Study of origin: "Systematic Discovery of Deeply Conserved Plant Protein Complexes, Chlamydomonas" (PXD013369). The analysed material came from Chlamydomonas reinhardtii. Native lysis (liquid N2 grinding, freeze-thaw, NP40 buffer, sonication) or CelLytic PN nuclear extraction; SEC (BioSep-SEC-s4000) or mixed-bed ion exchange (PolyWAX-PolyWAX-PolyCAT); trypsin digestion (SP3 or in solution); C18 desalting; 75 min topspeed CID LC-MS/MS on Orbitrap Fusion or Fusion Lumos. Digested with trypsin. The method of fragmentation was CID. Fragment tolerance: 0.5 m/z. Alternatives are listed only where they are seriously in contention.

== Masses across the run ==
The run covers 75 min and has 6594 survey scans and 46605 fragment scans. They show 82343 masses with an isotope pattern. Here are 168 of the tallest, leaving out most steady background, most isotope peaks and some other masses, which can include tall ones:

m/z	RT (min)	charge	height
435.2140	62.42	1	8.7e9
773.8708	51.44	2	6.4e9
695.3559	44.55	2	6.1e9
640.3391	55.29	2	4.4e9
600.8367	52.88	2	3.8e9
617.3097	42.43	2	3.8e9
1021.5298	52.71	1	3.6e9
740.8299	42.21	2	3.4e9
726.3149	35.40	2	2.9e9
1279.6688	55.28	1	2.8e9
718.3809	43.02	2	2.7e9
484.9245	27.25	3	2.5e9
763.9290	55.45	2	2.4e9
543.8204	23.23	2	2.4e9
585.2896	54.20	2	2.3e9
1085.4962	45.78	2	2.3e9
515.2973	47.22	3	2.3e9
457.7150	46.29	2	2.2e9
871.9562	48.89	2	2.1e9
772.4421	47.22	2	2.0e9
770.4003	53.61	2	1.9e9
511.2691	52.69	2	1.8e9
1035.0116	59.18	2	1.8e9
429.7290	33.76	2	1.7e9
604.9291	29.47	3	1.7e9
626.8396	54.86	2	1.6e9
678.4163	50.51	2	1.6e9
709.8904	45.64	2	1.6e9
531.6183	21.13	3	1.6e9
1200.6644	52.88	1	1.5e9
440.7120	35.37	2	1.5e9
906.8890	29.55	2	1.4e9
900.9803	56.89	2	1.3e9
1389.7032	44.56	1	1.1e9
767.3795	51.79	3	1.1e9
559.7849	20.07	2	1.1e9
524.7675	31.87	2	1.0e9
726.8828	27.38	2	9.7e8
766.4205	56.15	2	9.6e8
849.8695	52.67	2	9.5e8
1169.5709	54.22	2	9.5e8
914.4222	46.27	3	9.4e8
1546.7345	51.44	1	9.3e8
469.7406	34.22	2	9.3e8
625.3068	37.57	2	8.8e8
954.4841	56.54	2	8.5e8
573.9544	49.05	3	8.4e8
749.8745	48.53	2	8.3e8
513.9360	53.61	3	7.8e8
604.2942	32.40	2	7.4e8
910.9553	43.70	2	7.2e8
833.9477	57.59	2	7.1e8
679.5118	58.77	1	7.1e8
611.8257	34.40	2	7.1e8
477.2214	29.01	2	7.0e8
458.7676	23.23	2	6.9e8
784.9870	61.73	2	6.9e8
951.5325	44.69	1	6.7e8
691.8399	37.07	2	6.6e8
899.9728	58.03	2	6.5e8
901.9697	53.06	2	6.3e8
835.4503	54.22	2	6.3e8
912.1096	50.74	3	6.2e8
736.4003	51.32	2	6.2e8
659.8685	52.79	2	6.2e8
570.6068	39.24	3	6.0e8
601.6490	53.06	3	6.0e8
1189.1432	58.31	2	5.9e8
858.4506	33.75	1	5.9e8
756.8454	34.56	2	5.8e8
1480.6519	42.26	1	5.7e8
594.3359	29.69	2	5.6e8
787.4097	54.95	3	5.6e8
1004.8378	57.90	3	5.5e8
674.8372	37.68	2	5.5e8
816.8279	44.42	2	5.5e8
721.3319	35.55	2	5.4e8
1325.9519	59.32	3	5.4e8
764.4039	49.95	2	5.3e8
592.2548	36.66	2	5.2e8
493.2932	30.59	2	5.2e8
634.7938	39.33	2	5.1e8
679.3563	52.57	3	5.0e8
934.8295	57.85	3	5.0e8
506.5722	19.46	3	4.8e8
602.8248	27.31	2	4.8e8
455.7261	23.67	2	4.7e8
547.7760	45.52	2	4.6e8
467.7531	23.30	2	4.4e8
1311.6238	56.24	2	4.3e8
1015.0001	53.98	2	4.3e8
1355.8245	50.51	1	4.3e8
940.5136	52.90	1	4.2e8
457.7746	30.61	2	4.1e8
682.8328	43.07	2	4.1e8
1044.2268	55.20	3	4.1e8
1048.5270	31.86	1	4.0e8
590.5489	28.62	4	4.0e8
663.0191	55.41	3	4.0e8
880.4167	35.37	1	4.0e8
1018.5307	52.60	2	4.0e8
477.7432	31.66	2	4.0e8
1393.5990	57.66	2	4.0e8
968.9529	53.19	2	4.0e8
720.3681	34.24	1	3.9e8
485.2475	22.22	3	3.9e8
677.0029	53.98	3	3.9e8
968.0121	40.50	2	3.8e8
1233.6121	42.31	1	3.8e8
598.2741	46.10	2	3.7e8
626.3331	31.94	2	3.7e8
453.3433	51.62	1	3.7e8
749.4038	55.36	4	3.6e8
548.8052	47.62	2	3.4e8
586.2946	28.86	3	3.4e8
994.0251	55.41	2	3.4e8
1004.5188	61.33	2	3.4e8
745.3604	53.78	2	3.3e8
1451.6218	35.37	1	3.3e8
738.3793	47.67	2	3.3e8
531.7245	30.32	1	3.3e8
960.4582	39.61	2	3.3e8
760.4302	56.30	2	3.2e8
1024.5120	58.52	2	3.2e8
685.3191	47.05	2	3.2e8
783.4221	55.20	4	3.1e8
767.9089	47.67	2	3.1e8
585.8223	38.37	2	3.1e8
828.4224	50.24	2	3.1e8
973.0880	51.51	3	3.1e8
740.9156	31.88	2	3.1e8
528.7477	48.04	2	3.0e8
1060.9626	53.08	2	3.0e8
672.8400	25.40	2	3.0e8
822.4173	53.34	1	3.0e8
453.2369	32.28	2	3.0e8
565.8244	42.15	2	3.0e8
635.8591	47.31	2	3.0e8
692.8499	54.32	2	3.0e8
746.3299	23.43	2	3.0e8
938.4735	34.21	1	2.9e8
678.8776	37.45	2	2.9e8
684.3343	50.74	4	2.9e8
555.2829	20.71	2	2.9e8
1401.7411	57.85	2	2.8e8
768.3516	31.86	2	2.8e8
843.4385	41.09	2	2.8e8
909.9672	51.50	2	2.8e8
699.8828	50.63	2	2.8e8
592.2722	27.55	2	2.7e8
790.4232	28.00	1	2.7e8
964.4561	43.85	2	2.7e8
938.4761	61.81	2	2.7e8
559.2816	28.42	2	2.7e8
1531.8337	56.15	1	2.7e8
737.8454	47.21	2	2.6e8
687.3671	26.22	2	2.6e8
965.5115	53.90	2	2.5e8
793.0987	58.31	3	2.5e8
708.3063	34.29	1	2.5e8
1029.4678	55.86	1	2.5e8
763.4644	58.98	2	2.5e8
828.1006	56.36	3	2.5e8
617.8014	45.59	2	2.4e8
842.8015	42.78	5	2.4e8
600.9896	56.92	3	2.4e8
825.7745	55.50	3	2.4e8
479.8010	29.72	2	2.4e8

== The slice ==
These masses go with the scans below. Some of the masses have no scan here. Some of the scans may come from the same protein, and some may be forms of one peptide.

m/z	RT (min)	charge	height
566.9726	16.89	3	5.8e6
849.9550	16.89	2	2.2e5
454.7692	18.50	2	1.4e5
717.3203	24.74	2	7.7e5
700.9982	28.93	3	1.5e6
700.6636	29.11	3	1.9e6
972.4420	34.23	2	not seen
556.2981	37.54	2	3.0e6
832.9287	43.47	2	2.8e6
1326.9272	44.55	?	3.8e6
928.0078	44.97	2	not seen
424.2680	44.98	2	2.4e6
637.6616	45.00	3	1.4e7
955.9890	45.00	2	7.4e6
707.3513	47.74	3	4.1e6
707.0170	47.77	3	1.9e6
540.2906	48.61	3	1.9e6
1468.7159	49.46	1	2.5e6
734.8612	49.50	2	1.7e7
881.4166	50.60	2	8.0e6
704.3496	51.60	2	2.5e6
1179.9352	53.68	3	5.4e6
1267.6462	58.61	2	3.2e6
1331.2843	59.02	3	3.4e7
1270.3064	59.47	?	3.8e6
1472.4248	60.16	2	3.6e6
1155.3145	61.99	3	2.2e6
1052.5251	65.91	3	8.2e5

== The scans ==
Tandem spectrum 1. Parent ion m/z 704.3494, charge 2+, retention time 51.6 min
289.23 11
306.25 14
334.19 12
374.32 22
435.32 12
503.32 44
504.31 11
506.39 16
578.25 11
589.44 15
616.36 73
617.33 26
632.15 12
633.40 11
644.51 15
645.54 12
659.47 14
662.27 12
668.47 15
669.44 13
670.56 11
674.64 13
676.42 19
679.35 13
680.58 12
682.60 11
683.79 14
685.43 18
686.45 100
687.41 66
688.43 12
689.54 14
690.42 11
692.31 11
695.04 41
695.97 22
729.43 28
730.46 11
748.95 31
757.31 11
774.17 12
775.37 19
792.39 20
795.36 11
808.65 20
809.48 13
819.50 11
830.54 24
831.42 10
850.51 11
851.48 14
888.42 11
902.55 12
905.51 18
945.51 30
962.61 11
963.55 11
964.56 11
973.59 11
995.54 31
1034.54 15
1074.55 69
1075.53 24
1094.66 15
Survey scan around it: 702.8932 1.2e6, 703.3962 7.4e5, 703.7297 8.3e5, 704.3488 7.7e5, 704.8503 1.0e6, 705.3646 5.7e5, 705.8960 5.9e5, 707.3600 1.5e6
Likeliest peptide: WFEDTLLEAQR (near certain)
Source protein: Uncharacterized protein (CHLRE_12g536500v5, A0A2K3D575)
Peak labels:
374.32 → y3
503.32 → y4
616.36 → y5
729.43 → y6
830.54 → y7
945.51 → y8
1074.55 → y9
334.19 → b2
578.25 → b4
679.35 → b5
792.39 → b6
905.51 → b7
1034.54 → b8
306.25 → a2
435.32 → a3
695.04 → precursor-H2O++
504.31 → y4 isotope
617.33 → y5 isotope
730.46 → y6 isotope
831.42 → y7 isotope
1075.53 → y9 isotope

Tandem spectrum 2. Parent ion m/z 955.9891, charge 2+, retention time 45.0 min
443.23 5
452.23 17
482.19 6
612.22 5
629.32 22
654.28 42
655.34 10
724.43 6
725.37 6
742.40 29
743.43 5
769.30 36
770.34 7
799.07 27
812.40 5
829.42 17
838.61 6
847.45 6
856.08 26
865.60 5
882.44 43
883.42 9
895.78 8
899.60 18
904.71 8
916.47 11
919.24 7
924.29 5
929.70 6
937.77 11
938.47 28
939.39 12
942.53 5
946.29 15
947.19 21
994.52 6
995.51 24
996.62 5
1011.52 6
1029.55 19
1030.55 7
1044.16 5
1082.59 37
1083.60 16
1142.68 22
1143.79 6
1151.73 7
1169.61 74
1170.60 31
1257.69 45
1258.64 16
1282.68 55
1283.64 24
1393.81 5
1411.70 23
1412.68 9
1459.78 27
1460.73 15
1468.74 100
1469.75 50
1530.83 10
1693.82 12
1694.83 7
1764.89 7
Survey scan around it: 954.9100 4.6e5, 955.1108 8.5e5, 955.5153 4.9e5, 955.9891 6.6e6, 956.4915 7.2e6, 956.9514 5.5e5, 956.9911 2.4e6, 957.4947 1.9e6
Likeliest peptide: LSNKGELSSLLDSDAYAK (near certain)
Source protein: Glycine cleavage system H protein (GCSHp, A8HYD5)
Peak labels:
452.23 → y4
654.28 → y6
769.30 → y7
882.44 → y8
995.51 → y9
1082.59 → y10
1169.61 → y11
1282.68 → y12
1411.70 → y13
1468.74 → y14
799.07 → y15++
856.08 → y16++
899.60 → y17++
443.23 → b4
629.32 → b6
742.40 → b7
829.42 → b8
916.47 → b9
1029.55 → b10
1142.68 → b11
1257.69 → b12
1459.78 → b14
1530.83 → b15
1693.82 → b16
1764.89 → b17
1393.81 → y13-H2O
482.19 → b5-H2O
612.22 → b6-NH3
724.43 → b7-H2O
812.40 → b8-NH3
1011.52 → b10-H2O
947.19 → precursor-H2O++
655.34 → y6 isotope
743.43 → b7 isotope
770.34 → y7 isotope
883.42 → y8 isotope
996.62 → y9 isotope
1030.55 → b10 isotope
1083.60 → y10 isotope
1143.79 → b11 isotope
1170.60 → y11 isotope
1258.64 → b12 isotope
1283.64 → y12 isotope
1412.68 → y13 isotope
1460.73 → b14 isotope
1469.75 → y14 isotope
1694.83 → b16 isotope

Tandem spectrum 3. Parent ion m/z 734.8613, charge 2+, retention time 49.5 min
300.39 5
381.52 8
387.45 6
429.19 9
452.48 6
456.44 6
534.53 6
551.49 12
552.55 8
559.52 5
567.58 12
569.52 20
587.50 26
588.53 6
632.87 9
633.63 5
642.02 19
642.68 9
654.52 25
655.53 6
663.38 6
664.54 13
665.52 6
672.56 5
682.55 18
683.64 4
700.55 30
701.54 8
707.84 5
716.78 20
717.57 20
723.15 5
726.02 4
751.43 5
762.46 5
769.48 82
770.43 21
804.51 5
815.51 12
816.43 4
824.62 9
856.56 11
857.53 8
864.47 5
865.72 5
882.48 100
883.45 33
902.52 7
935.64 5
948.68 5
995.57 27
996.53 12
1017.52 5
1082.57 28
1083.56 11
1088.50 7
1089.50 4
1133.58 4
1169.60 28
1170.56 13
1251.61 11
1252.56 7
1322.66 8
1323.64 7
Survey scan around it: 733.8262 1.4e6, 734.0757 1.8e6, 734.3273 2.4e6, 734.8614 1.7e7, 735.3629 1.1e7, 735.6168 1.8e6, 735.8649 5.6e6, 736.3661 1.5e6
Compared with scan 2, the neutral mass is about 442.26 Da lighter. Shared peaks include scan 2's y4, y6, y7, y8, y9, y10 and y11. Shifted by that mass: scan 2's b7 to 300.39 (b3 here), b8 to 387.45 (b4 here), b10 to 587.50 (b6 here), b11 to 700.55 (b7 here), b12 to 815.51 (b8 here).
Likeliest peptide: GELSSLLDSDAYAK (near certain)
Source protein: Glycine cleavage system H protein (GCSHp, A8HYD5)
Peak labels:
381.52 → y3
452.48 → y4
567.58 → y5
654.52 → y6
769.48 → y7
882.48 → y8
995.57 → y9
1082.57 → y10
1169.60 → y11
642.02 → y12++
300.39 → b3
387.45 → b4
587.50 → b6
700.55 → b7
815.51 → b8
902.52 → b9
1017.52 → b10
1088.50 → b11
1251.61 → b12
1322.66 → b13
751.43 → y7-H2O
864.47 → y8-H2O
632.87 → y12-H2O++
456.44 → b5-H2O
569.52 → b6-H2O
682.55 → b7-H2O
559.52 → a6
672.56 → a7
726.02 → precursor-H2O++
588.53 → b6 isotope
655.53 → y6 isotope
683.64 → b7-H2O isotope
701.54 → b7 isotope
770.43 → y7 isotope
816.43 → b8 isotope
883.45 → y8 isotope
996.53 → y9 isotope
1083.56 → y10 isotope
1089.50 → b11 isotope
1170.56 → y11 isotope
1252.56 → b12 isotope
1323.64 → b13 isotope

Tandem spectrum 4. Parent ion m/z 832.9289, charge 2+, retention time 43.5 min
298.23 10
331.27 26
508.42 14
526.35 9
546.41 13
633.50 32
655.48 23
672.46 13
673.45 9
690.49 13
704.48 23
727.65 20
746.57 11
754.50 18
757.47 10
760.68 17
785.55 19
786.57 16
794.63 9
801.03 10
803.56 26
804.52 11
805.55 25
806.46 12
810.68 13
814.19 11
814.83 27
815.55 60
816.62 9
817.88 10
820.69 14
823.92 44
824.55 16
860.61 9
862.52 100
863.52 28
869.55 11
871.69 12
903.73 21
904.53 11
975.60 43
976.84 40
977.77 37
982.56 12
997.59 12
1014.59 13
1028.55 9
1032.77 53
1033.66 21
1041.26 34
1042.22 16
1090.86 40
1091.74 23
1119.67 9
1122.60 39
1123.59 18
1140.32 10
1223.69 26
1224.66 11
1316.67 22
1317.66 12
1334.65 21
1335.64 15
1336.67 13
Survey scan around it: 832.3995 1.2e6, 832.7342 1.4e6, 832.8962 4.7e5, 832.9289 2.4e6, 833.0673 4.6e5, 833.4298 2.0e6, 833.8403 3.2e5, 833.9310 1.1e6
Likeliest peptide: QAELTFLGTASSQPSK (near certain)
Source protein: ribonuclease Z (CHLRE_01g039900v5, A0A2K3E7B1)
Peak labels:
331.27 → y3
546.41 → y5
633.50 → y6
704.48 → y7
805.55 → y8
862.52 → y9
975.60 → y10
1122.60 → y11
1223.69 → y12
690.49 → b6
803.56 → b7
860.61 → b8
1032.77 → b10
1119.67 → b11
1334.65 → b13
526.35 → b5-NH3
672.46 → b6-H2O
785.55 → b7-H2O
1014.59 → b10-H2O
1316.67 → b13-H2O
823.92 → precursor-H2O++
804.52 → b7 isotope
806.46 → y8 isotope
863.52 → y9 isotope
1033.66 → b10 isotope
1123.59 → y11 isotope
1224.66 → y12 isotope
1317.66 → b13-H2O isotope
1335.64 → b13 isotope

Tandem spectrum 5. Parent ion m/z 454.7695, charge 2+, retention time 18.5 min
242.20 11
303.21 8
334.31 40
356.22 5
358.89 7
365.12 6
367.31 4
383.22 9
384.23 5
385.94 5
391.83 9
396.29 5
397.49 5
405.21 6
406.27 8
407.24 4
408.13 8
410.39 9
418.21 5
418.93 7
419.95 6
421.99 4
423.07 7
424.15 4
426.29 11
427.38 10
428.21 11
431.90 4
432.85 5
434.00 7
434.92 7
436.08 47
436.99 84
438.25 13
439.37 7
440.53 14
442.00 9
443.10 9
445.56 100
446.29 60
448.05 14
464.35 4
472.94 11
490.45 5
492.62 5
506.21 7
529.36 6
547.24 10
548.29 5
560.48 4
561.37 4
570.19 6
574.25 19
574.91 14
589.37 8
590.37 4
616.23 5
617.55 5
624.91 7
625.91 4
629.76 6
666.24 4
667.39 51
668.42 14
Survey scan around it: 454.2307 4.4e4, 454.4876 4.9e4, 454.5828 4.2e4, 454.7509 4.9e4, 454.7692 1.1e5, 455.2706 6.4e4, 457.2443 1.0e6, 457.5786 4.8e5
Likeliest peptide: QLPPAVQR (very likely)
Source protein: ribonuclease Z (CHLRE_01g039900v5, A0A2K3E7B1)
Peak labels:
303.21 → y2
570.19 → y5
667.39 → y6
334.31 → y6++
242.20 → b2
436.08 → b4
418.21 → b4-H2O
589.37 → b6-NH3
445.56 → precursor-H2O++
668.42 → y6 isotope

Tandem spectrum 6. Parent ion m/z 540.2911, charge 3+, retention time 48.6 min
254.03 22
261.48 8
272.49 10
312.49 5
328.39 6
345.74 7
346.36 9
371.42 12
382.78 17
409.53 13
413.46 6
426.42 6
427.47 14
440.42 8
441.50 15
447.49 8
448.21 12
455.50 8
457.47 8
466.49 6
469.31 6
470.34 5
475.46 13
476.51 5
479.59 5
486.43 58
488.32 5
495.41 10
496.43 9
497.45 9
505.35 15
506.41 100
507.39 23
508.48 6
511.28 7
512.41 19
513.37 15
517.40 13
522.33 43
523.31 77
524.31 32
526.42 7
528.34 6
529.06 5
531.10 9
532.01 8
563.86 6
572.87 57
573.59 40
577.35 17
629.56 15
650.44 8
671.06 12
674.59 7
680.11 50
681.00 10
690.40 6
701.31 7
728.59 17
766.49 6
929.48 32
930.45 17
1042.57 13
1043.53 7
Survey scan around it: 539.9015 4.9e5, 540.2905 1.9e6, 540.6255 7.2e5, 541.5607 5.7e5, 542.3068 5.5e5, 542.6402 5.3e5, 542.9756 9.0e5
Likeliest peptide: YPTLPELDLAPHPR (near certain)
Source protein: ribonuclease Z (CHLRE_01g039900v5, A0A2K3E7B1)
Peak labels:
409.53 → y3
506.41 → y4
577.35 → y5
690.40 → y6
345.74 → y6++
572.87 → y10++
629.56 → y11++
680.11 → y12++
728.59 → y13++
486.43 → y13+++
475.46 → b4
701.31 → b6
929.48 → b8
1042.57 → b9
674.59 → b12++
488.32 → y4-H2O
671.06 → y12-H2O++
254.03 → y4++ or y2-H2O
476.51 → b4 isotope
507.39 → y4 isotope
930.45 → b8 isotope
1043.53 → b9 isotope

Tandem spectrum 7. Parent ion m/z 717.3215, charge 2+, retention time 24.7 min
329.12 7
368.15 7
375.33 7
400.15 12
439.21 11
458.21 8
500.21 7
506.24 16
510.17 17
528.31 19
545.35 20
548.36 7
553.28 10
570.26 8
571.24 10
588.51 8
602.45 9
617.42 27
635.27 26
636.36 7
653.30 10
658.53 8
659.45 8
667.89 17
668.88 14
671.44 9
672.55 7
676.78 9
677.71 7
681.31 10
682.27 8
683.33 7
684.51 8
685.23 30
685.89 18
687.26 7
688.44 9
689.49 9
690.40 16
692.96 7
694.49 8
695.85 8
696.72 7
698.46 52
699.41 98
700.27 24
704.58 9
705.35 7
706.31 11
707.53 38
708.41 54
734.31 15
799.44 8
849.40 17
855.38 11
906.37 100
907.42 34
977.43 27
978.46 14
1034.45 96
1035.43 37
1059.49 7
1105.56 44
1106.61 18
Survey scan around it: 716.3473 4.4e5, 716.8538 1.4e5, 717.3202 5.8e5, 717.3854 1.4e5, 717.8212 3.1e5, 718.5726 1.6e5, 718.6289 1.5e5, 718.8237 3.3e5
Likeliest peptide: AEGAAGAGDVEMAER (near certain)
Source protein: ribonuclease Z (CHLRE_01g039900v5, A0A2K3E7B1)
Peak labels:
375.33 → y3
506.24 → y4
635.27 → y5
734.31 → y6
849.40 → y7
906.37 → y8
977.43 → y9
1034.45 → y10
1105.56 → y11
553.28 → y11++
617.42 → y13++
329.12 → b4
400.15 → b5
528.31 → b7
799.44 → b10
1059.49 → b12
439.21 → b6-H2O
510.17 → b7-H2O
500.21 → a7
708.41 → precursor-H2O++
636.36 → y5 isotope
907.42 → y8 isotope
978.46 → y9 isotope
1035.43 → y10 isotope
1106.61 → y11 isotope

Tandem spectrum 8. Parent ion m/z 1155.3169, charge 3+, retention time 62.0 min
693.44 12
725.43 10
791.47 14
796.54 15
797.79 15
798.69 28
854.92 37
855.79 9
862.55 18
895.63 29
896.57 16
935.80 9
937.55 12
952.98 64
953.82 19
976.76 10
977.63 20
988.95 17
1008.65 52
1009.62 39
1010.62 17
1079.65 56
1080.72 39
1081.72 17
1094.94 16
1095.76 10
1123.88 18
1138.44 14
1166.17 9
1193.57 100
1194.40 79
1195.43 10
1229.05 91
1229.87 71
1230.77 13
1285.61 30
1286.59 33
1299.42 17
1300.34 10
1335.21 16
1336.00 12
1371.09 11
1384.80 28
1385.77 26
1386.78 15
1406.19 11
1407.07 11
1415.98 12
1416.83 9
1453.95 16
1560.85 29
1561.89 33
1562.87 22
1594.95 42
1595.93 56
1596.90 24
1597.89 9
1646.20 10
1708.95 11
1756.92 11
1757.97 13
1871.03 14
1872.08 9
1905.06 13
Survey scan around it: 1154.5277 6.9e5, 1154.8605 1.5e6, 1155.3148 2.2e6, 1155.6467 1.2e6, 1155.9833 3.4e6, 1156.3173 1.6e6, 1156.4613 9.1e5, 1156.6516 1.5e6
Likeliest peptide: AGAAAAAAVAAVLAPQGQAPVLPLPESGVVEGALSALR (very likely)
Source protein: ribonuclease Z (CHLRE_01g039900v5, A0A2K3E7B1)
Peak labels:
1384.80 → y14
1594.95 → y16
952.98 → y19++
1193.57 → y24++
1229.05 → y25++
1285.61 → y26++
1335.21 → y27++
1406.19 → y29++
1561.89 → y33++
725.43 → b10
796.54 → b11
895.63 → b12
1008.65 → b13
1079.65 → b14
1560.85 → b19
1756.92 → b21
935.80 → b22++
896.57 → b12 isotope
1009.62 → b13 isotope
1385.77 → y14 isotope
1757.97 → b21 isotope

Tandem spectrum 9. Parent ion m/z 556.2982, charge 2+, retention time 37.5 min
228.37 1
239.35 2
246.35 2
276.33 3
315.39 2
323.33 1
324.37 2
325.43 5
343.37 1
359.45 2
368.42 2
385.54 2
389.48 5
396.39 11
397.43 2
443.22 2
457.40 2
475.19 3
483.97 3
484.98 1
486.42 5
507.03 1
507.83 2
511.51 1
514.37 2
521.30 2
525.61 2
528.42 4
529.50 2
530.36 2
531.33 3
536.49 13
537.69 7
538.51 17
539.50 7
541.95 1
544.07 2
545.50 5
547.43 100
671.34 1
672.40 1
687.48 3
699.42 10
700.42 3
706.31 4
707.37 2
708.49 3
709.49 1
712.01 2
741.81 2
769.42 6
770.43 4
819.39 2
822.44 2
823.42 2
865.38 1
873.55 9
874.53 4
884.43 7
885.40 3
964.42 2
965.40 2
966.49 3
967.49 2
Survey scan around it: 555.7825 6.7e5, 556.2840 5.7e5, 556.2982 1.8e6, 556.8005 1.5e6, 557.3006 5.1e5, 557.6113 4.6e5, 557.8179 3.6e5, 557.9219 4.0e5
Likeliest peptide: QVNAYFITR (very likely)
Source protein: ribonuclease Z (CHLRE_01g039900v5, A0A2K3E7B1)
Peak labels:
276.33 → y2
389.48 → y3
536.49 → y4
699.42 → y5
884.43 → y7
325.43 → b3-NH3
396.39 → b4-NH3
706.31 → b6-NH3
547.43 → precursor-H2O++
397.43 → b4-NH3 isotope
700.42 → y5 isotope
707.37 → b6-NH3 isotope
885.40 → y7 isotope

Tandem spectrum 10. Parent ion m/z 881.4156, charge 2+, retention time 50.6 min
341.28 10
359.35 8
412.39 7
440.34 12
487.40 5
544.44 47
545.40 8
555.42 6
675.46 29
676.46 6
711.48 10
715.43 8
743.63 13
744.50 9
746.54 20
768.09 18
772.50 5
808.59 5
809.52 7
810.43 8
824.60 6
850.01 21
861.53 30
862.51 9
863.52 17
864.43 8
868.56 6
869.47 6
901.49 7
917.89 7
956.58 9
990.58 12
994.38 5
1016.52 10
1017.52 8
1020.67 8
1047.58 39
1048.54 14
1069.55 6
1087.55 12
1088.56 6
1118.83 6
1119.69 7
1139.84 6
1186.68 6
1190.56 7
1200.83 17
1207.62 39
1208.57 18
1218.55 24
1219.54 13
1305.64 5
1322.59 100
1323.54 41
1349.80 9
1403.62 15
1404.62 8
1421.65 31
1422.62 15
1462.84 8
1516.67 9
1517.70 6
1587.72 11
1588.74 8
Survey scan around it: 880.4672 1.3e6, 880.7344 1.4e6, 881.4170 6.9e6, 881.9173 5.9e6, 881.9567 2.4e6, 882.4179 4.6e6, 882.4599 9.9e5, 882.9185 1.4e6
Likeliest peptide: GGLLVDC[Carbamidomethyl]GEDAMGQLAR (near certain)
Source protein: ribonuclease Z (CHLRE_01g039900v5, A0A2K3E7B1)
Peak labels:
359.35 → y3
487.40 → y4
544.44 → y5
675.46 → y6
746.54 → y7
861.53 → y8
990.58 → y9
1047.58 → y10
1207.62 → y11
1322.59 → y12
1421.65 → y13
711.48 → y13++
768.09 → y14++
824.60 → y15++
341.28 → b4
440.34 → b5
555.42 → b6
715.43 → b7
772.50 → b8
901.49 → b9
1016.52 → b10
1087.55 → b11
1218.55 → b12
1403.62 → b14
1516.67 → b15
1587.72 → b16
1305.64 → y12-NH3
1069.55 → b11-H2O
412.39 → a5
545.40 → y5 isotope
676.46 → y6 isotope
862.51 → y8 isotope
1017.52 → b10 isotope
1048.54 → y10 isotope
1088.56 → b11 isotope
1208.57 → y11 isotope
1219.54 → b12 isotope
1323.54 → y12 isotope
1422.62 → y13 isotope
1588.74 → b16 isotope

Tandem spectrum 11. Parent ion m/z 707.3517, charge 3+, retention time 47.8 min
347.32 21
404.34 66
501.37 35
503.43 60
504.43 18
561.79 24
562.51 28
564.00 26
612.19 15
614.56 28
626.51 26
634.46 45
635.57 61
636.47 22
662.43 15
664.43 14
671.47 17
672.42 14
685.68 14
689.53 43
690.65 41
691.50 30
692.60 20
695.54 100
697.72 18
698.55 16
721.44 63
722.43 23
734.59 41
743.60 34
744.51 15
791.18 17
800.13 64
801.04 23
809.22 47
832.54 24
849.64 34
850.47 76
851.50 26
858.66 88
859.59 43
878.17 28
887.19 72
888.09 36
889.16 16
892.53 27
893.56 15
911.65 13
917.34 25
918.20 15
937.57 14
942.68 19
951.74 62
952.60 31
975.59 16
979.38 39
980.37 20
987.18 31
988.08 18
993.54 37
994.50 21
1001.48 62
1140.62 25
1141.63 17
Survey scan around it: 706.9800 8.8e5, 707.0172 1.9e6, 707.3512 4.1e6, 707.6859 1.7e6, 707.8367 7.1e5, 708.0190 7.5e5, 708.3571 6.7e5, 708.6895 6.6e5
Likeliest peptide: GATLLVHEATFEESMVGEAK as its M+1 isotope (near certain)
Source protein: ribonuclease Z (CHLRE_01g039900v5, A0A2K3E7B1)
Peak labels:
347.32 → y3
404.34 → y4
503.43 → y5
634.46 → y6
721.44 → y7
850.47 → y8
979.38 → y9
564.00 → y10++
614.56 → y11++
892.53 → b9
993.54 → b10
1140.62 → b11
635.57 → b12++
743.60 → b14++
809.22 → b15++
858.66 → b16++
887.19 → b17++
951.74 → b18++
987.18 → b19++
975.59 → b10-H2O
626.51 → b12-H2O++
878.17 → b17-H2O++
942.68 → b18-H2O++
664.43 → a7 or y18+++
832.54 → y15++ or y8-H2O
504.43 → y5 isotope
722.43 → y7 isotope
851.50 → y8 isotope
893.56 → b9 isotope
980.37 → y9 isotope
994.50 → b10 isotope
1141.63 → b11 isotope

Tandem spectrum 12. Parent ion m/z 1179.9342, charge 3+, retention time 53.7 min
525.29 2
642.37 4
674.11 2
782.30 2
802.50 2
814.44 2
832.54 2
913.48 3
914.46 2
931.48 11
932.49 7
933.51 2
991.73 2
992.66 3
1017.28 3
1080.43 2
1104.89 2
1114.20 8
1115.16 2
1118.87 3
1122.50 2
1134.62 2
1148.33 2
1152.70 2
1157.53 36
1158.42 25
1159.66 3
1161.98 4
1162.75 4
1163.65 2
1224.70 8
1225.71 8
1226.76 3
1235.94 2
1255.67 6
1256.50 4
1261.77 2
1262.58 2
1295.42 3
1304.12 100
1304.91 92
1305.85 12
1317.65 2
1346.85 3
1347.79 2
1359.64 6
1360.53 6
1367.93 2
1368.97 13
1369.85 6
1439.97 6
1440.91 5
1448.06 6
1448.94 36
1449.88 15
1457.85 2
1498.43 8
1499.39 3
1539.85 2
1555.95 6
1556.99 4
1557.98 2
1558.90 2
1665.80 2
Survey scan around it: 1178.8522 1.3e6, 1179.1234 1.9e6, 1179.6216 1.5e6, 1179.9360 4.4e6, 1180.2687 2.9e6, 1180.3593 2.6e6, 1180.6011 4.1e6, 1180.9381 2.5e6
Likeliest peptide: VVTGADVC[Carbamidomethyl]EPPVPGPAVMVVDTPDAASLAAVAAHPR as its M+1 isotope (very likely)
Source protein: ribonuclease Z (CHLRE_01g039900v5, A0A2K3E7B1)
Peak labels:
992.66 → y10
1346.85 → y14
1157.53 → y24++
1304.12 → y27++
642.37 → b7
802.50 → b8
931.48 → b9
1224.70 → b12
913.48 → b9-H2O
914.46 → b9-H2O isotope
932.49 → b9 isotope
1225.71 → b12 isotope
1347.79 → y14 isotope

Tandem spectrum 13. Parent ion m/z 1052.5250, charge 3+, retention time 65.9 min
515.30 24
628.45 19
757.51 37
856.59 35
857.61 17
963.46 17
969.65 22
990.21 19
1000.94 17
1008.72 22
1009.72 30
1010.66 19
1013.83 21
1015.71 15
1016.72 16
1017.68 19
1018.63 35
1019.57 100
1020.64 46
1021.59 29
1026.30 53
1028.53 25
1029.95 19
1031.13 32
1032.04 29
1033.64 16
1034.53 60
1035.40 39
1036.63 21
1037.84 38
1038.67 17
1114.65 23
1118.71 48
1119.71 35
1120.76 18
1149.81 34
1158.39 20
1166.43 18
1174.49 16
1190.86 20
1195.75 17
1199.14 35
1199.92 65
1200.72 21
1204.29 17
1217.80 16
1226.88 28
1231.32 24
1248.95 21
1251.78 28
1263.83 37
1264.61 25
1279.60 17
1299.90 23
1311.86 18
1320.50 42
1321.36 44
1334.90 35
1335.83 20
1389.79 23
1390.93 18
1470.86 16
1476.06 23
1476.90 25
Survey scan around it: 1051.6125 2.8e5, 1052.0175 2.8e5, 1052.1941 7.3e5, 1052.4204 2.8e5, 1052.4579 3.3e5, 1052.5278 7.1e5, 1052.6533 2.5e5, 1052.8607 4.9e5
Likeliest peptide: VDGDVATVGISDHAQ[Deamidated]GELGDVVYVELPDVGK as its M+1 isotope (likely) / VDGDVATVGISDHAQGELGDVVYVELPDVGK as its M+2 isotope (long shot)
The 1 Da shift has two readings: isotope or deamidation.
Source protein: Glycine cleavage system H protein (GCSHp, A8HYD5)
Peak labels for the leading candidate:
515.30 → y5
628.45 → y6
757.51 → y7
856.59 → y8
1118.71 → y10
1217.80 → y11
1389.79 → y13
1013.83 → y19++
1114.65 → y21++
1299.90 → y25++
1470.86 → y29++
969.65 → b20++
1320.50 → b26++
1311.86 → b26-H2O++
1190.86 → b24-H2O++ or y23-H2O++
1199.92 → y23++ or b24++
857.61 → y8 isotope
1119.71 → y10 isotope
1390.93 → y13 isotope

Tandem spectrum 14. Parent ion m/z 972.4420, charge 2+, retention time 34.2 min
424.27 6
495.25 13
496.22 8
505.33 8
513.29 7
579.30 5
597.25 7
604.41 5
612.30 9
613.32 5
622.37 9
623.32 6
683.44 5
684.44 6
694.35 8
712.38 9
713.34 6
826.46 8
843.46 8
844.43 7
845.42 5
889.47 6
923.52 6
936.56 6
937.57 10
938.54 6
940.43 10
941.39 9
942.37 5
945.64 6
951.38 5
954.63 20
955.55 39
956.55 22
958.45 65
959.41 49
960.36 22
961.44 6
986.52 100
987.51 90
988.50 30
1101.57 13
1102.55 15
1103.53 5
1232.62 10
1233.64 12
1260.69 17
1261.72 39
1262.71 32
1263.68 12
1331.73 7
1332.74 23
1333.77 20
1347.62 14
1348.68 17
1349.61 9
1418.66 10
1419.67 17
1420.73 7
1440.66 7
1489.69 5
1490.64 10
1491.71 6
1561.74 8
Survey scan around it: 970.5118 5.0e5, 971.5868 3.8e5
Likeliest peptide: GPASAAAADMDPPSTVASGDR (very likely)
Source protein: ribonuclease Z (CHLRE_01g039900v5, A0A2K3E7B1)
Peak labels:
505.33 → y5
604.41 → y6
889.47 → y9
986.52 → y10
1101.57 → y11
1232.62 → y12
1347.62 → y13
1418.66 → y14
1489.69 → y15
597.25 → b8
712.38 → b9
843.46 → b10
958.45 → b11
579.30 → b8-H2O
694.35 → b9-H2O
940.43 → b11-H2O
684.44 → a9
959.41 → b11 isotope

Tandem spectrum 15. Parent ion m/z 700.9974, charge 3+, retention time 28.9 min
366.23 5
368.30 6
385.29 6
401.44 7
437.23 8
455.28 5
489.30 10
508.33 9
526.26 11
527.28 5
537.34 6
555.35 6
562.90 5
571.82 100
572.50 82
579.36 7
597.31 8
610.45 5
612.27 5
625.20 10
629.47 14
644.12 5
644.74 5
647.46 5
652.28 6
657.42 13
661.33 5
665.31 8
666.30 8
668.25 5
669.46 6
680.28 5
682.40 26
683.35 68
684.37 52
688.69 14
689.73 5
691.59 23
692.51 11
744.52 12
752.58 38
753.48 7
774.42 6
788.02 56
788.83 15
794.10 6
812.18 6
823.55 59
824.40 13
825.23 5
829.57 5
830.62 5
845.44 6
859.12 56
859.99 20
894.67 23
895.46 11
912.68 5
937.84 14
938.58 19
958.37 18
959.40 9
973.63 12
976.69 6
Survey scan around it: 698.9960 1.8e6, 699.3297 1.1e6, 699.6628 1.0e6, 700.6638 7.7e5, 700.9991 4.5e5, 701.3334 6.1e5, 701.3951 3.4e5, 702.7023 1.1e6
Likeliest peptide: GPASAAAADMDPPSTVASGDRR as its M+1 isotope (very likely)
Source protein: ribonuclease Z (CHLRE_01g039900v5, A0A2K3E7B1)
Peak labels:
661.33 → y6
571.82 → y11++
629.47 → y12++
752.58 → y14++
788.02 → y15++
823.55 → y16++
859.12 → y17++
894.67 → y18++
937.84 → y19++
973.63 → y20++
455.28 → b6
526.26 → b7
597.31 → b8
958.37 → b11
366.23 → b5-H2O
437.23 → b6-H2O
508.33 → b7-H2O
579.36 → b8-H2O
527.28 → b7 isotope
959.40 → b11 isotope

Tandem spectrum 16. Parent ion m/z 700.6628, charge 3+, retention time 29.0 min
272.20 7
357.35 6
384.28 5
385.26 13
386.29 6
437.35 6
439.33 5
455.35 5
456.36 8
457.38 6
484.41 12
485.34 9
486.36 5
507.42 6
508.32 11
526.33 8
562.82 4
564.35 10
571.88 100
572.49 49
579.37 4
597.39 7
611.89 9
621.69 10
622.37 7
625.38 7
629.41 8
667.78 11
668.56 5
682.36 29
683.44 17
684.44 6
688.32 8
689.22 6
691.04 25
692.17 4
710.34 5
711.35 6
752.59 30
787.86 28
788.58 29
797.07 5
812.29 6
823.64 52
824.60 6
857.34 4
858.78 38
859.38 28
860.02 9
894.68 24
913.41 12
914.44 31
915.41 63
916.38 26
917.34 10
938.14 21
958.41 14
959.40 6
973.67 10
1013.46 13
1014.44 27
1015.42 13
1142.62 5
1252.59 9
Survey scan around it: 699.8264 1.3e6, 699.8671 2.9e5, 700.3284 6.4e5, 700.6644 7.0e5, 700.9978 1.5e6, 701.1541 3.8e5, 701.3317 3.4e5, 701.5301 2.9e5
Compared with scan 14, this peptide measures about 156.10 Da heavier. The peaks in common include that scan's b8 and b11. Shifted by that mass: that scan's y10 to 1142.62 (y11 here).
Likeliest peptide: GPASAAAADMDPPSTVASGDRR (very likely)
Source protein: ribonuclease Z (CHLRE_01g039900v5, A0A2K3E7B1)
Peak labels:
1142.62 → y11
571.88 → y11++
629.41 → y12++
752.59 → y14++
787.86 → y15++
823.64 → y16++
858.78 → y17++
894.68 → y18++
938.14 → y19++
973.67 → y20++
384.28 → b5
455.35 → b6
526.33 → b7
597.39 → b8
958.41 → b11
562.82 → y11-H2O++
437.35 → b6-H2O
508.32 → b7-H2O
579.37 → b8-H2O
711.35 → b16-H2O++
959.40 → b11 isotope

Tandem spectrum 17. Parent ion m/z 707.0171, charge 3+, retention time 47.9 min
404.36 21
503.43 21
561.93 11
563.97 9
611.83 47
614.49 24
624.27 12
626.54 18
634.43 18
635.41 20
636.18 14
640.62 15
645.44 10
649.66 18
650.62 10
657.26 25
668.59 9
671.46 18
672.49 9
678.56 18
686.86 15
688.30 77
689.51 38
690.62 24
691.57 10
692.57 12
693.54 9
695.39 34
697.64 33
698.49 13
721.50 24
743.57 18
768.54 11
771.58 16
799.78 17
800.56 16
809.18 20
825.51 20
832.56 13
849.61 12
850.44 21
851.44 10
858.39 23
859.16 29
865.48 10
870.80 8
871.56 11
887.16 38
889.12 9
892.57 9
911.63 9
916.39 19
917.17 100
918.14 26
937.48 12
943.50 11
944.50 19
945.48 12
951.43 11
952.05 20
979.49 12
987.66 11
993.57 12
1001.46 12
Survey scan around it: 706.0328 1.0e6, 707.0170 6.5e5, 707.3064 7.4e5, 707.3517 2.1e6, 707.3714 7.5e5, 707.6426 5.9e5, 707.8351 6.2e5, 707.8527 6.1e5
Likeliest peptide: GATLLVHEATFEESMVGEAK (near certain)
Source protein: ribonuclease Z (CHLRE_01g039900v5, A0A2K3E7B1)
Peak labels:
404.36 → y4
503.43 → y5
634.43 → y6
721.50 → y7
850.44 → y8
979.49 → y9
563.97 → y10++
614.49 → y11++
889.12 → y16++
688.30 → y19+++
692.57 → b7
892.57 → b9
993.57 → b10
635.41 → b12++
743.57 → b14++
809.18 → b15++
887.16 → b17++
832.56 → y15++ or y8-H2O
851.44 → y8 isotope

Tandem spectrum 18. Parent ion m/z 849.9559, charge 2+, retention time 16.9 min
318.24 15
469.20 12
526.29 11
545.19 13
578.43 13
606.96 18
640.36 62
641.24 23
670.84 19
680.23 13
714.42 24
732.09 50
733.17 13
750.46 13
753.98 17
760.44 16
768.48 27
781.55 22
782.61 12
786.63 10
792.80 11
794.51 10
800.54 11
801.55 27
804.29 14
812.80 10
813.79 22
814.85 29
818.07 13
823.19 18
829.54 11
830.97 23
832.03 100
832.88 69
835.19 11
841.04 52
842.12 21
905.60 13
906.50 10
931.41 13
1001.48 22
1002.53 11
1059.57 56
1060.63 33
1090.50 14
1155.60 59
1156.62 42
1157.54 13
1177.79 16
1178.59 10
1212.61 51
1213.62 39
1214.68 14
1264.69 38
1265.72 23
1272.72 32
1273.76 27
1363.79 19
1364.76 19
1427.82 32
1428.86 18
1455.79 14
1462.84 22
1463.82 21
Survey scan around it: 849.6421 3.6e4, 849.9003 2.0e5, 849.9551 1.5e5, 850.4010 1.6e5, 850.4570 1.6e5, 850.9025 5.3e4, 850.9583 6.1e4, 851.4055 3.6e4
Likeliest peptide: HVVVSSGQHQPSAIPR (near certain)
Source protein: ribonuclease Z (CHLRE_01g039900v5, A0A2K3E7B1)
Peak labels:
640.36 → y6
768.48 → y7
905.60 → y8
1090.50 → y10
1177.79 → y11
1264.69 → y12
1363.79 → y13
1462.84 → y14
732.09 → y14++
781.55 → y15++
794.51 → b8
931.41 → b9
1059.57 → b10
1427.82 → b14
714.42 → b14++
750.46 → y7-H2O
318.24 → b3-H2O
841.04 → precursor-H2O++
641.24 → y6 isotope
1060.63 → b10 isotope
1178.59 → y11 isotope
1265.72 → y12 isotope
1364.76 → y13 isotope
1428.86 → b14 isotope
1463.82 → y14 isotope

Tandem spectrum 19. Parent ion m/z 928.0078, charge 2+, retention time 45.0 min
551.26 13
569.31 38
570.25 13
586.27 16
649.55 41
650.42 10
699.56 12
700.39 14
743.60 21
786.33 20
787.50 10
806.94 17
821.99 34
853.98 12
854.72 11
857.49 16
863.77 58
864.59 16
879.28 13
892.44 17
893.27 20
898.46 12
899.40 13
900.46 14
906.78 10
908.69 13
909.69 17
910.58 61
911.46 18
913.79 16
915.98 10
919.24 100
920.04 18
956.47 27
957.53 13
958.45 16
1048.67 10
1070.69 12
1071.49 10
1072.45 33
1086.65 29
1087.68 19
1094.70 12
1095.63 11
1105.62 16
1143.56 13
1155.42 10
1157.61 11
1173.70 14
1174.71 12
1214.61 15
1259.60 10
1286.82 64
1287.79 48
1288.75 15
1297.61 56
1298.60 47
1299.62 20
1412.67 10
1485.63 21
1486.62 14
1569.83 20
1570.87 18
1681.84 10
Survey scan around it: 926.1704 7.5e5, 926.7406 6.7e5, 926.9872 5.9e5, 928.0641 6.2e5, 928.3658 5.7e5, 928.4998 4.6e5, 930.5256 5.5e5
Likeliest peptide: ERPADLSPPATAVYLVR (near certain)
Source protein: ribonuclease Z (CHLRE_01g039900v5, A0A2K3E7B1)
Peak labels:
649.55 → y5
892.44 → y8
1086.65 → y10
1173.70 → y11
1286.82 → y12
1569.83 → y15
863.77 → y16++
569.31 → b5
551.26 → b5-H2O
919.24 → precursor-H2O++
570.25 → b5 isotope
650.42 → y5 isotope
1087.68 → y10 isotope
1174.71 → y11 isotope
1287.79 → y12 isotope
1570.87 → y15 isotope

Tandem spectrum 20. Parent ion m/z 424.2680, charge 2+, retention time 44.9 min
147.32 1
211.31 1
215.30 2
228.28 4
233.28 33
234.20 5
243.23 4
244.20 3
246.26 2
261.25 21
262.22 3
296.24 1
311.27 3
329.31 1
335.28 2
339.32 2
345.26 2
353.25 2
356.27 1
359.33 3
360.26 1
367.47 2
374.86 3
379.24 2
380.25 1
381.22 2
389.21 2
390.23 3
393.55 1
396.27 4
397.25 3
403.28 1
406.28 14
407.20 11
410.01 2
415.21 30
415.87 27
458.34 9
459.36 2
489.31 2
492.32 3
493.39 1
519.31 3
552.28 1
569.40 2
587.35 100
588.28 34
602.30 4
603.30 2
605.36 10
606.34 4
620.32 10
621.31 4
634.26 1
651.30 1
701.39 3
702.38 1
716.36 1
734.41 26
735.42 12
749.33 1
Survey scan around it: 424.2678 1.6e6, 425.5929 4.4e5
Likeliest peptide: LFEVLVK (near certain)
Source protein: ribonuclease Z (CHLRE_01g039900v5, A0A2K3E7B1)
Peak labels:
246.26 → y2
359.33 → y3
458.34 → y4
587.35 → y5
734.41 → y6
261.25 → b2
390.23 → b3
602.30 → b5
701.39 → b6
569.40 → y5-H2O
243.23 → b2-H2O
233.28 → a2
415.21 → precursor-H2O++
459.36 → y4 isotope
588.28 → y5 isotope
603.30 → b5 isotope
702.38 → b6 isotope
735.42 → y6 isotope

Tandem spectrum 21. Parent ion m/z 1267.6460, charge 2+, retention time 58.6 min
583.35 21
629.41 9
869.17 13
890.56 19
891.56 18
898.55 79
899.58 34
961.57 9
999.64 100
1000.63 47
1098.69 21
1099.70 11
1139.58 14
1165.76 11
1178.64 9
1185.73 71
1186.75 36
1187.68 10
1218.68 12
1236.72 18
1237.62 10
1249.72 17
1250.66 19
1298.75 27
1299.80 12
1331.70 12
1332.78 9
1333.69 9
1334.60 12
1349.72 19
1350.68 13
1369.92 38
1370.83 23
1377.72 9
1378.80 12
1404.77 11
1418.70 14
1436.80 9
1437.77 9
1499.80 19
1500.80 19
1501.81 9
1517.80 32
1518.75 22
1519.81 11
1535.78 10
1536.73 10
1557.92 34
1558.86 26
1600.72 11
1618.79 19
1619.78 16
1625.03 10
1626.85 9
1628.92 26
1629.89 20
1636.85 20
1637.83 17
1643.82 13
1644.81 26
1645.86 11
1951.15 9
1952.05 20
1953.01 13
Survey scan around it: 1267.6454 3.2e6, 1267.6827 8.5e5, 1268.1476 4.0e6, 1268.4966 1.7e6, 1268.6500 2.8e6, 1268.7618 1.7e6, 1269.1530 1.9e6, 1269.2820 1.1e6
Likeliest peptide: VSTETMSGLAGMALSVTPGDAAGLLGK (very likely)
Source protein: ribonuclease Z (CHLRE_01g039900v5, A0A2K3E7B1)
Peak labels:
629.41 → y7
898.55 → y10
999.64 → y11
1098.69 → y12
1185.73 → y13
1298.75 → y14
1369.92 → y15
1557.92 → y17
1628.92 → y18
1236.72 → b13
1349.72 → b14
1436.80 → b15
1535.78 → b16
1636.85 → b17
1331.70 → b14-H2O
1418.70 → b15-H2O
1517.80 → b16-H2O
1618.79 → b17-H2O
1165.76 → y25-H2O++ or b12
899.58 → y10 isotope
1000.63 → y11 isotope
1099.70 → y12 isotope
1186.75 → y13 isotope
1237.62 → b13 isotope
1299.80 → y14 isotope
1332.78 → b14-H2O isotope
1350.68 → b14 isotope
1370.83 → y15 isotope
1437.77 → b15 isotope
1518.75 → b16-H2O isotope
1536.73 → b16 isotope
1558.86 → y17 isotope
1619.78 → b17-H2O isotope
1629.89 → y18 isotope
1637.83 → b17 isotope

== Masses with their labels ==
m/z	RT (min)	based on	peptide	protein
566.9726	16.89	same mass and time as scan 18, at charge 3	HVVVSSGQHQPSAIPR	ribonuclease Z (A0A2K3E7B1)
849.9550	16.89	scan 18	HVVVSSGQHQPSAIPR	ribonuclease Z (A0A2K3E7B1)
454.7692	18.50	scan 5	QLPPAVQR	ribonuclease Z (A0A2K3E7B1)
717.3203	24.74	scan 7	AEGAAGAGDVEMAER	ribonuclease Z (A0A2K3E7B1)
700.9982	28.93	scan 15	GPASAAAADMDPPSTVASGDRR as its M+1 isotope	ribonuclease Z (A0A2K3E7B1)
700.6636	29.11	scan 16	GPASAAAADMDPPSTVASGDRR	ribonuclease Z (A0A2K3E7B1)
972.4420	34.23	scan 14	GPASAAAADMDPPSTVASGDR	ribonuclease Z (A0A2K3E7B1)
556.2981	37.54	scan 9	QVNAYFITR	ribonuclease Z (A0A2K3E7B1)
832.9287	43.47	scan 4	QAELTFLGTASSQPSK	ribonuclease Z (A0A2K3E7B1)
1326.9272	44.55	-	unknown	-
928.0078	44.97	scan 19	ERPADLSPPATAVYLVR	ribonuclease Z (A0A2K3E7B1)
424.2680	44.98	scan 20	LFEVLVK	ribonuclease Z (A0A2K3E7B1)
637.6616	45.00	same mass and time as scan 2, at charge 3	LSNKGELSSLLDSDAYAK	GCSHp
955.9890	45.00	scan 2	LSNKGELSSLLDSDAYAK	GCSHp
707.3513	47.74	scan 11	GATLLVHEATFEESMVGEAK as its M+1 isotope	ribonuclease Z (A0A2K3E7B1)
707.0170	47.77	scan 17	GATLLVHEATFEESMVGEAK	ribonuclease Z (A0A2K3E7B1)
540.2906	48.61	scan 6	YPTLPELDLAPHPR	ribonuclease Z (A0A2K3E7B1)
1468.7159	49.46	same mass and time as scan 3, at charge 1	GELSSLLDSDAYAK	GCSHp
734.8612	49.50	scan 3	GELSSLLDSDAYAK	GCSHp
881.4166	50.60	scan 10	GGLLVDC[Carbamidomethyl]GEDAMGQLAR	ribonuclease Z (A0A2K3E7B1)
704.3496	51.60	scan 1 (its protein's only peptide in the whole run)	WFEDTLLEAQR	Uncharacterized protein (A0A2K3D575) (rests on one peptide)
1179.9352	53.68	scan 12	VVTGADVC[Carbamidomethyl]EPPVPGPAVMVVDTPDAASLAAVAAHPR as its M+1 isotope	ribonuclease Z (A0A2K3E7B1)
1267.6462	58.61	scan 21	VSTETMSGLAGMALSVTPGDAAGLLGK	ribonuclease Z (A0A2K3E7B1)
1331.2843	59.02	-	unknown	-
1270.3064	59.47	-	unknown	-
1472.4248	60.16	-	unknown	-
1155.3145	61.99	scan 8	AGAAAAAAVAAVLAPQGQAPVLPLPESGVVEGALSALR	ribonuclease Z (A0A2K3E7B1)
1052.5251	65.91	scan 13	VDGDVATVGISDHAQ[Deamidated]GELGDVVYVELPDVGK as its M+1 isotope (uncertain)	GCSHp

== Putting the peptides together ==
- Scans 2, 3 and 13: 3 peptides of Glycine cleavage system H protein (GCSHp, A8HYD5). These scans cover residues 50-80 and 137-154 of its 159 residues.
- Scans 4, 5, 6, 7, 8, 9, 10, 11, 12, 14, 15, 16, 17, 18, 19, 20 and 21: 15 peptides of ribonuclease Z (CHLRE_01g039900v5, A0A2K3E7B1). These scans cover residues 91-126, 246-262, 302-337, 386-401, 477-514, 583-635, 650-666, 719-725, 750-757, 849-868 and 899-912 of its 956 residues.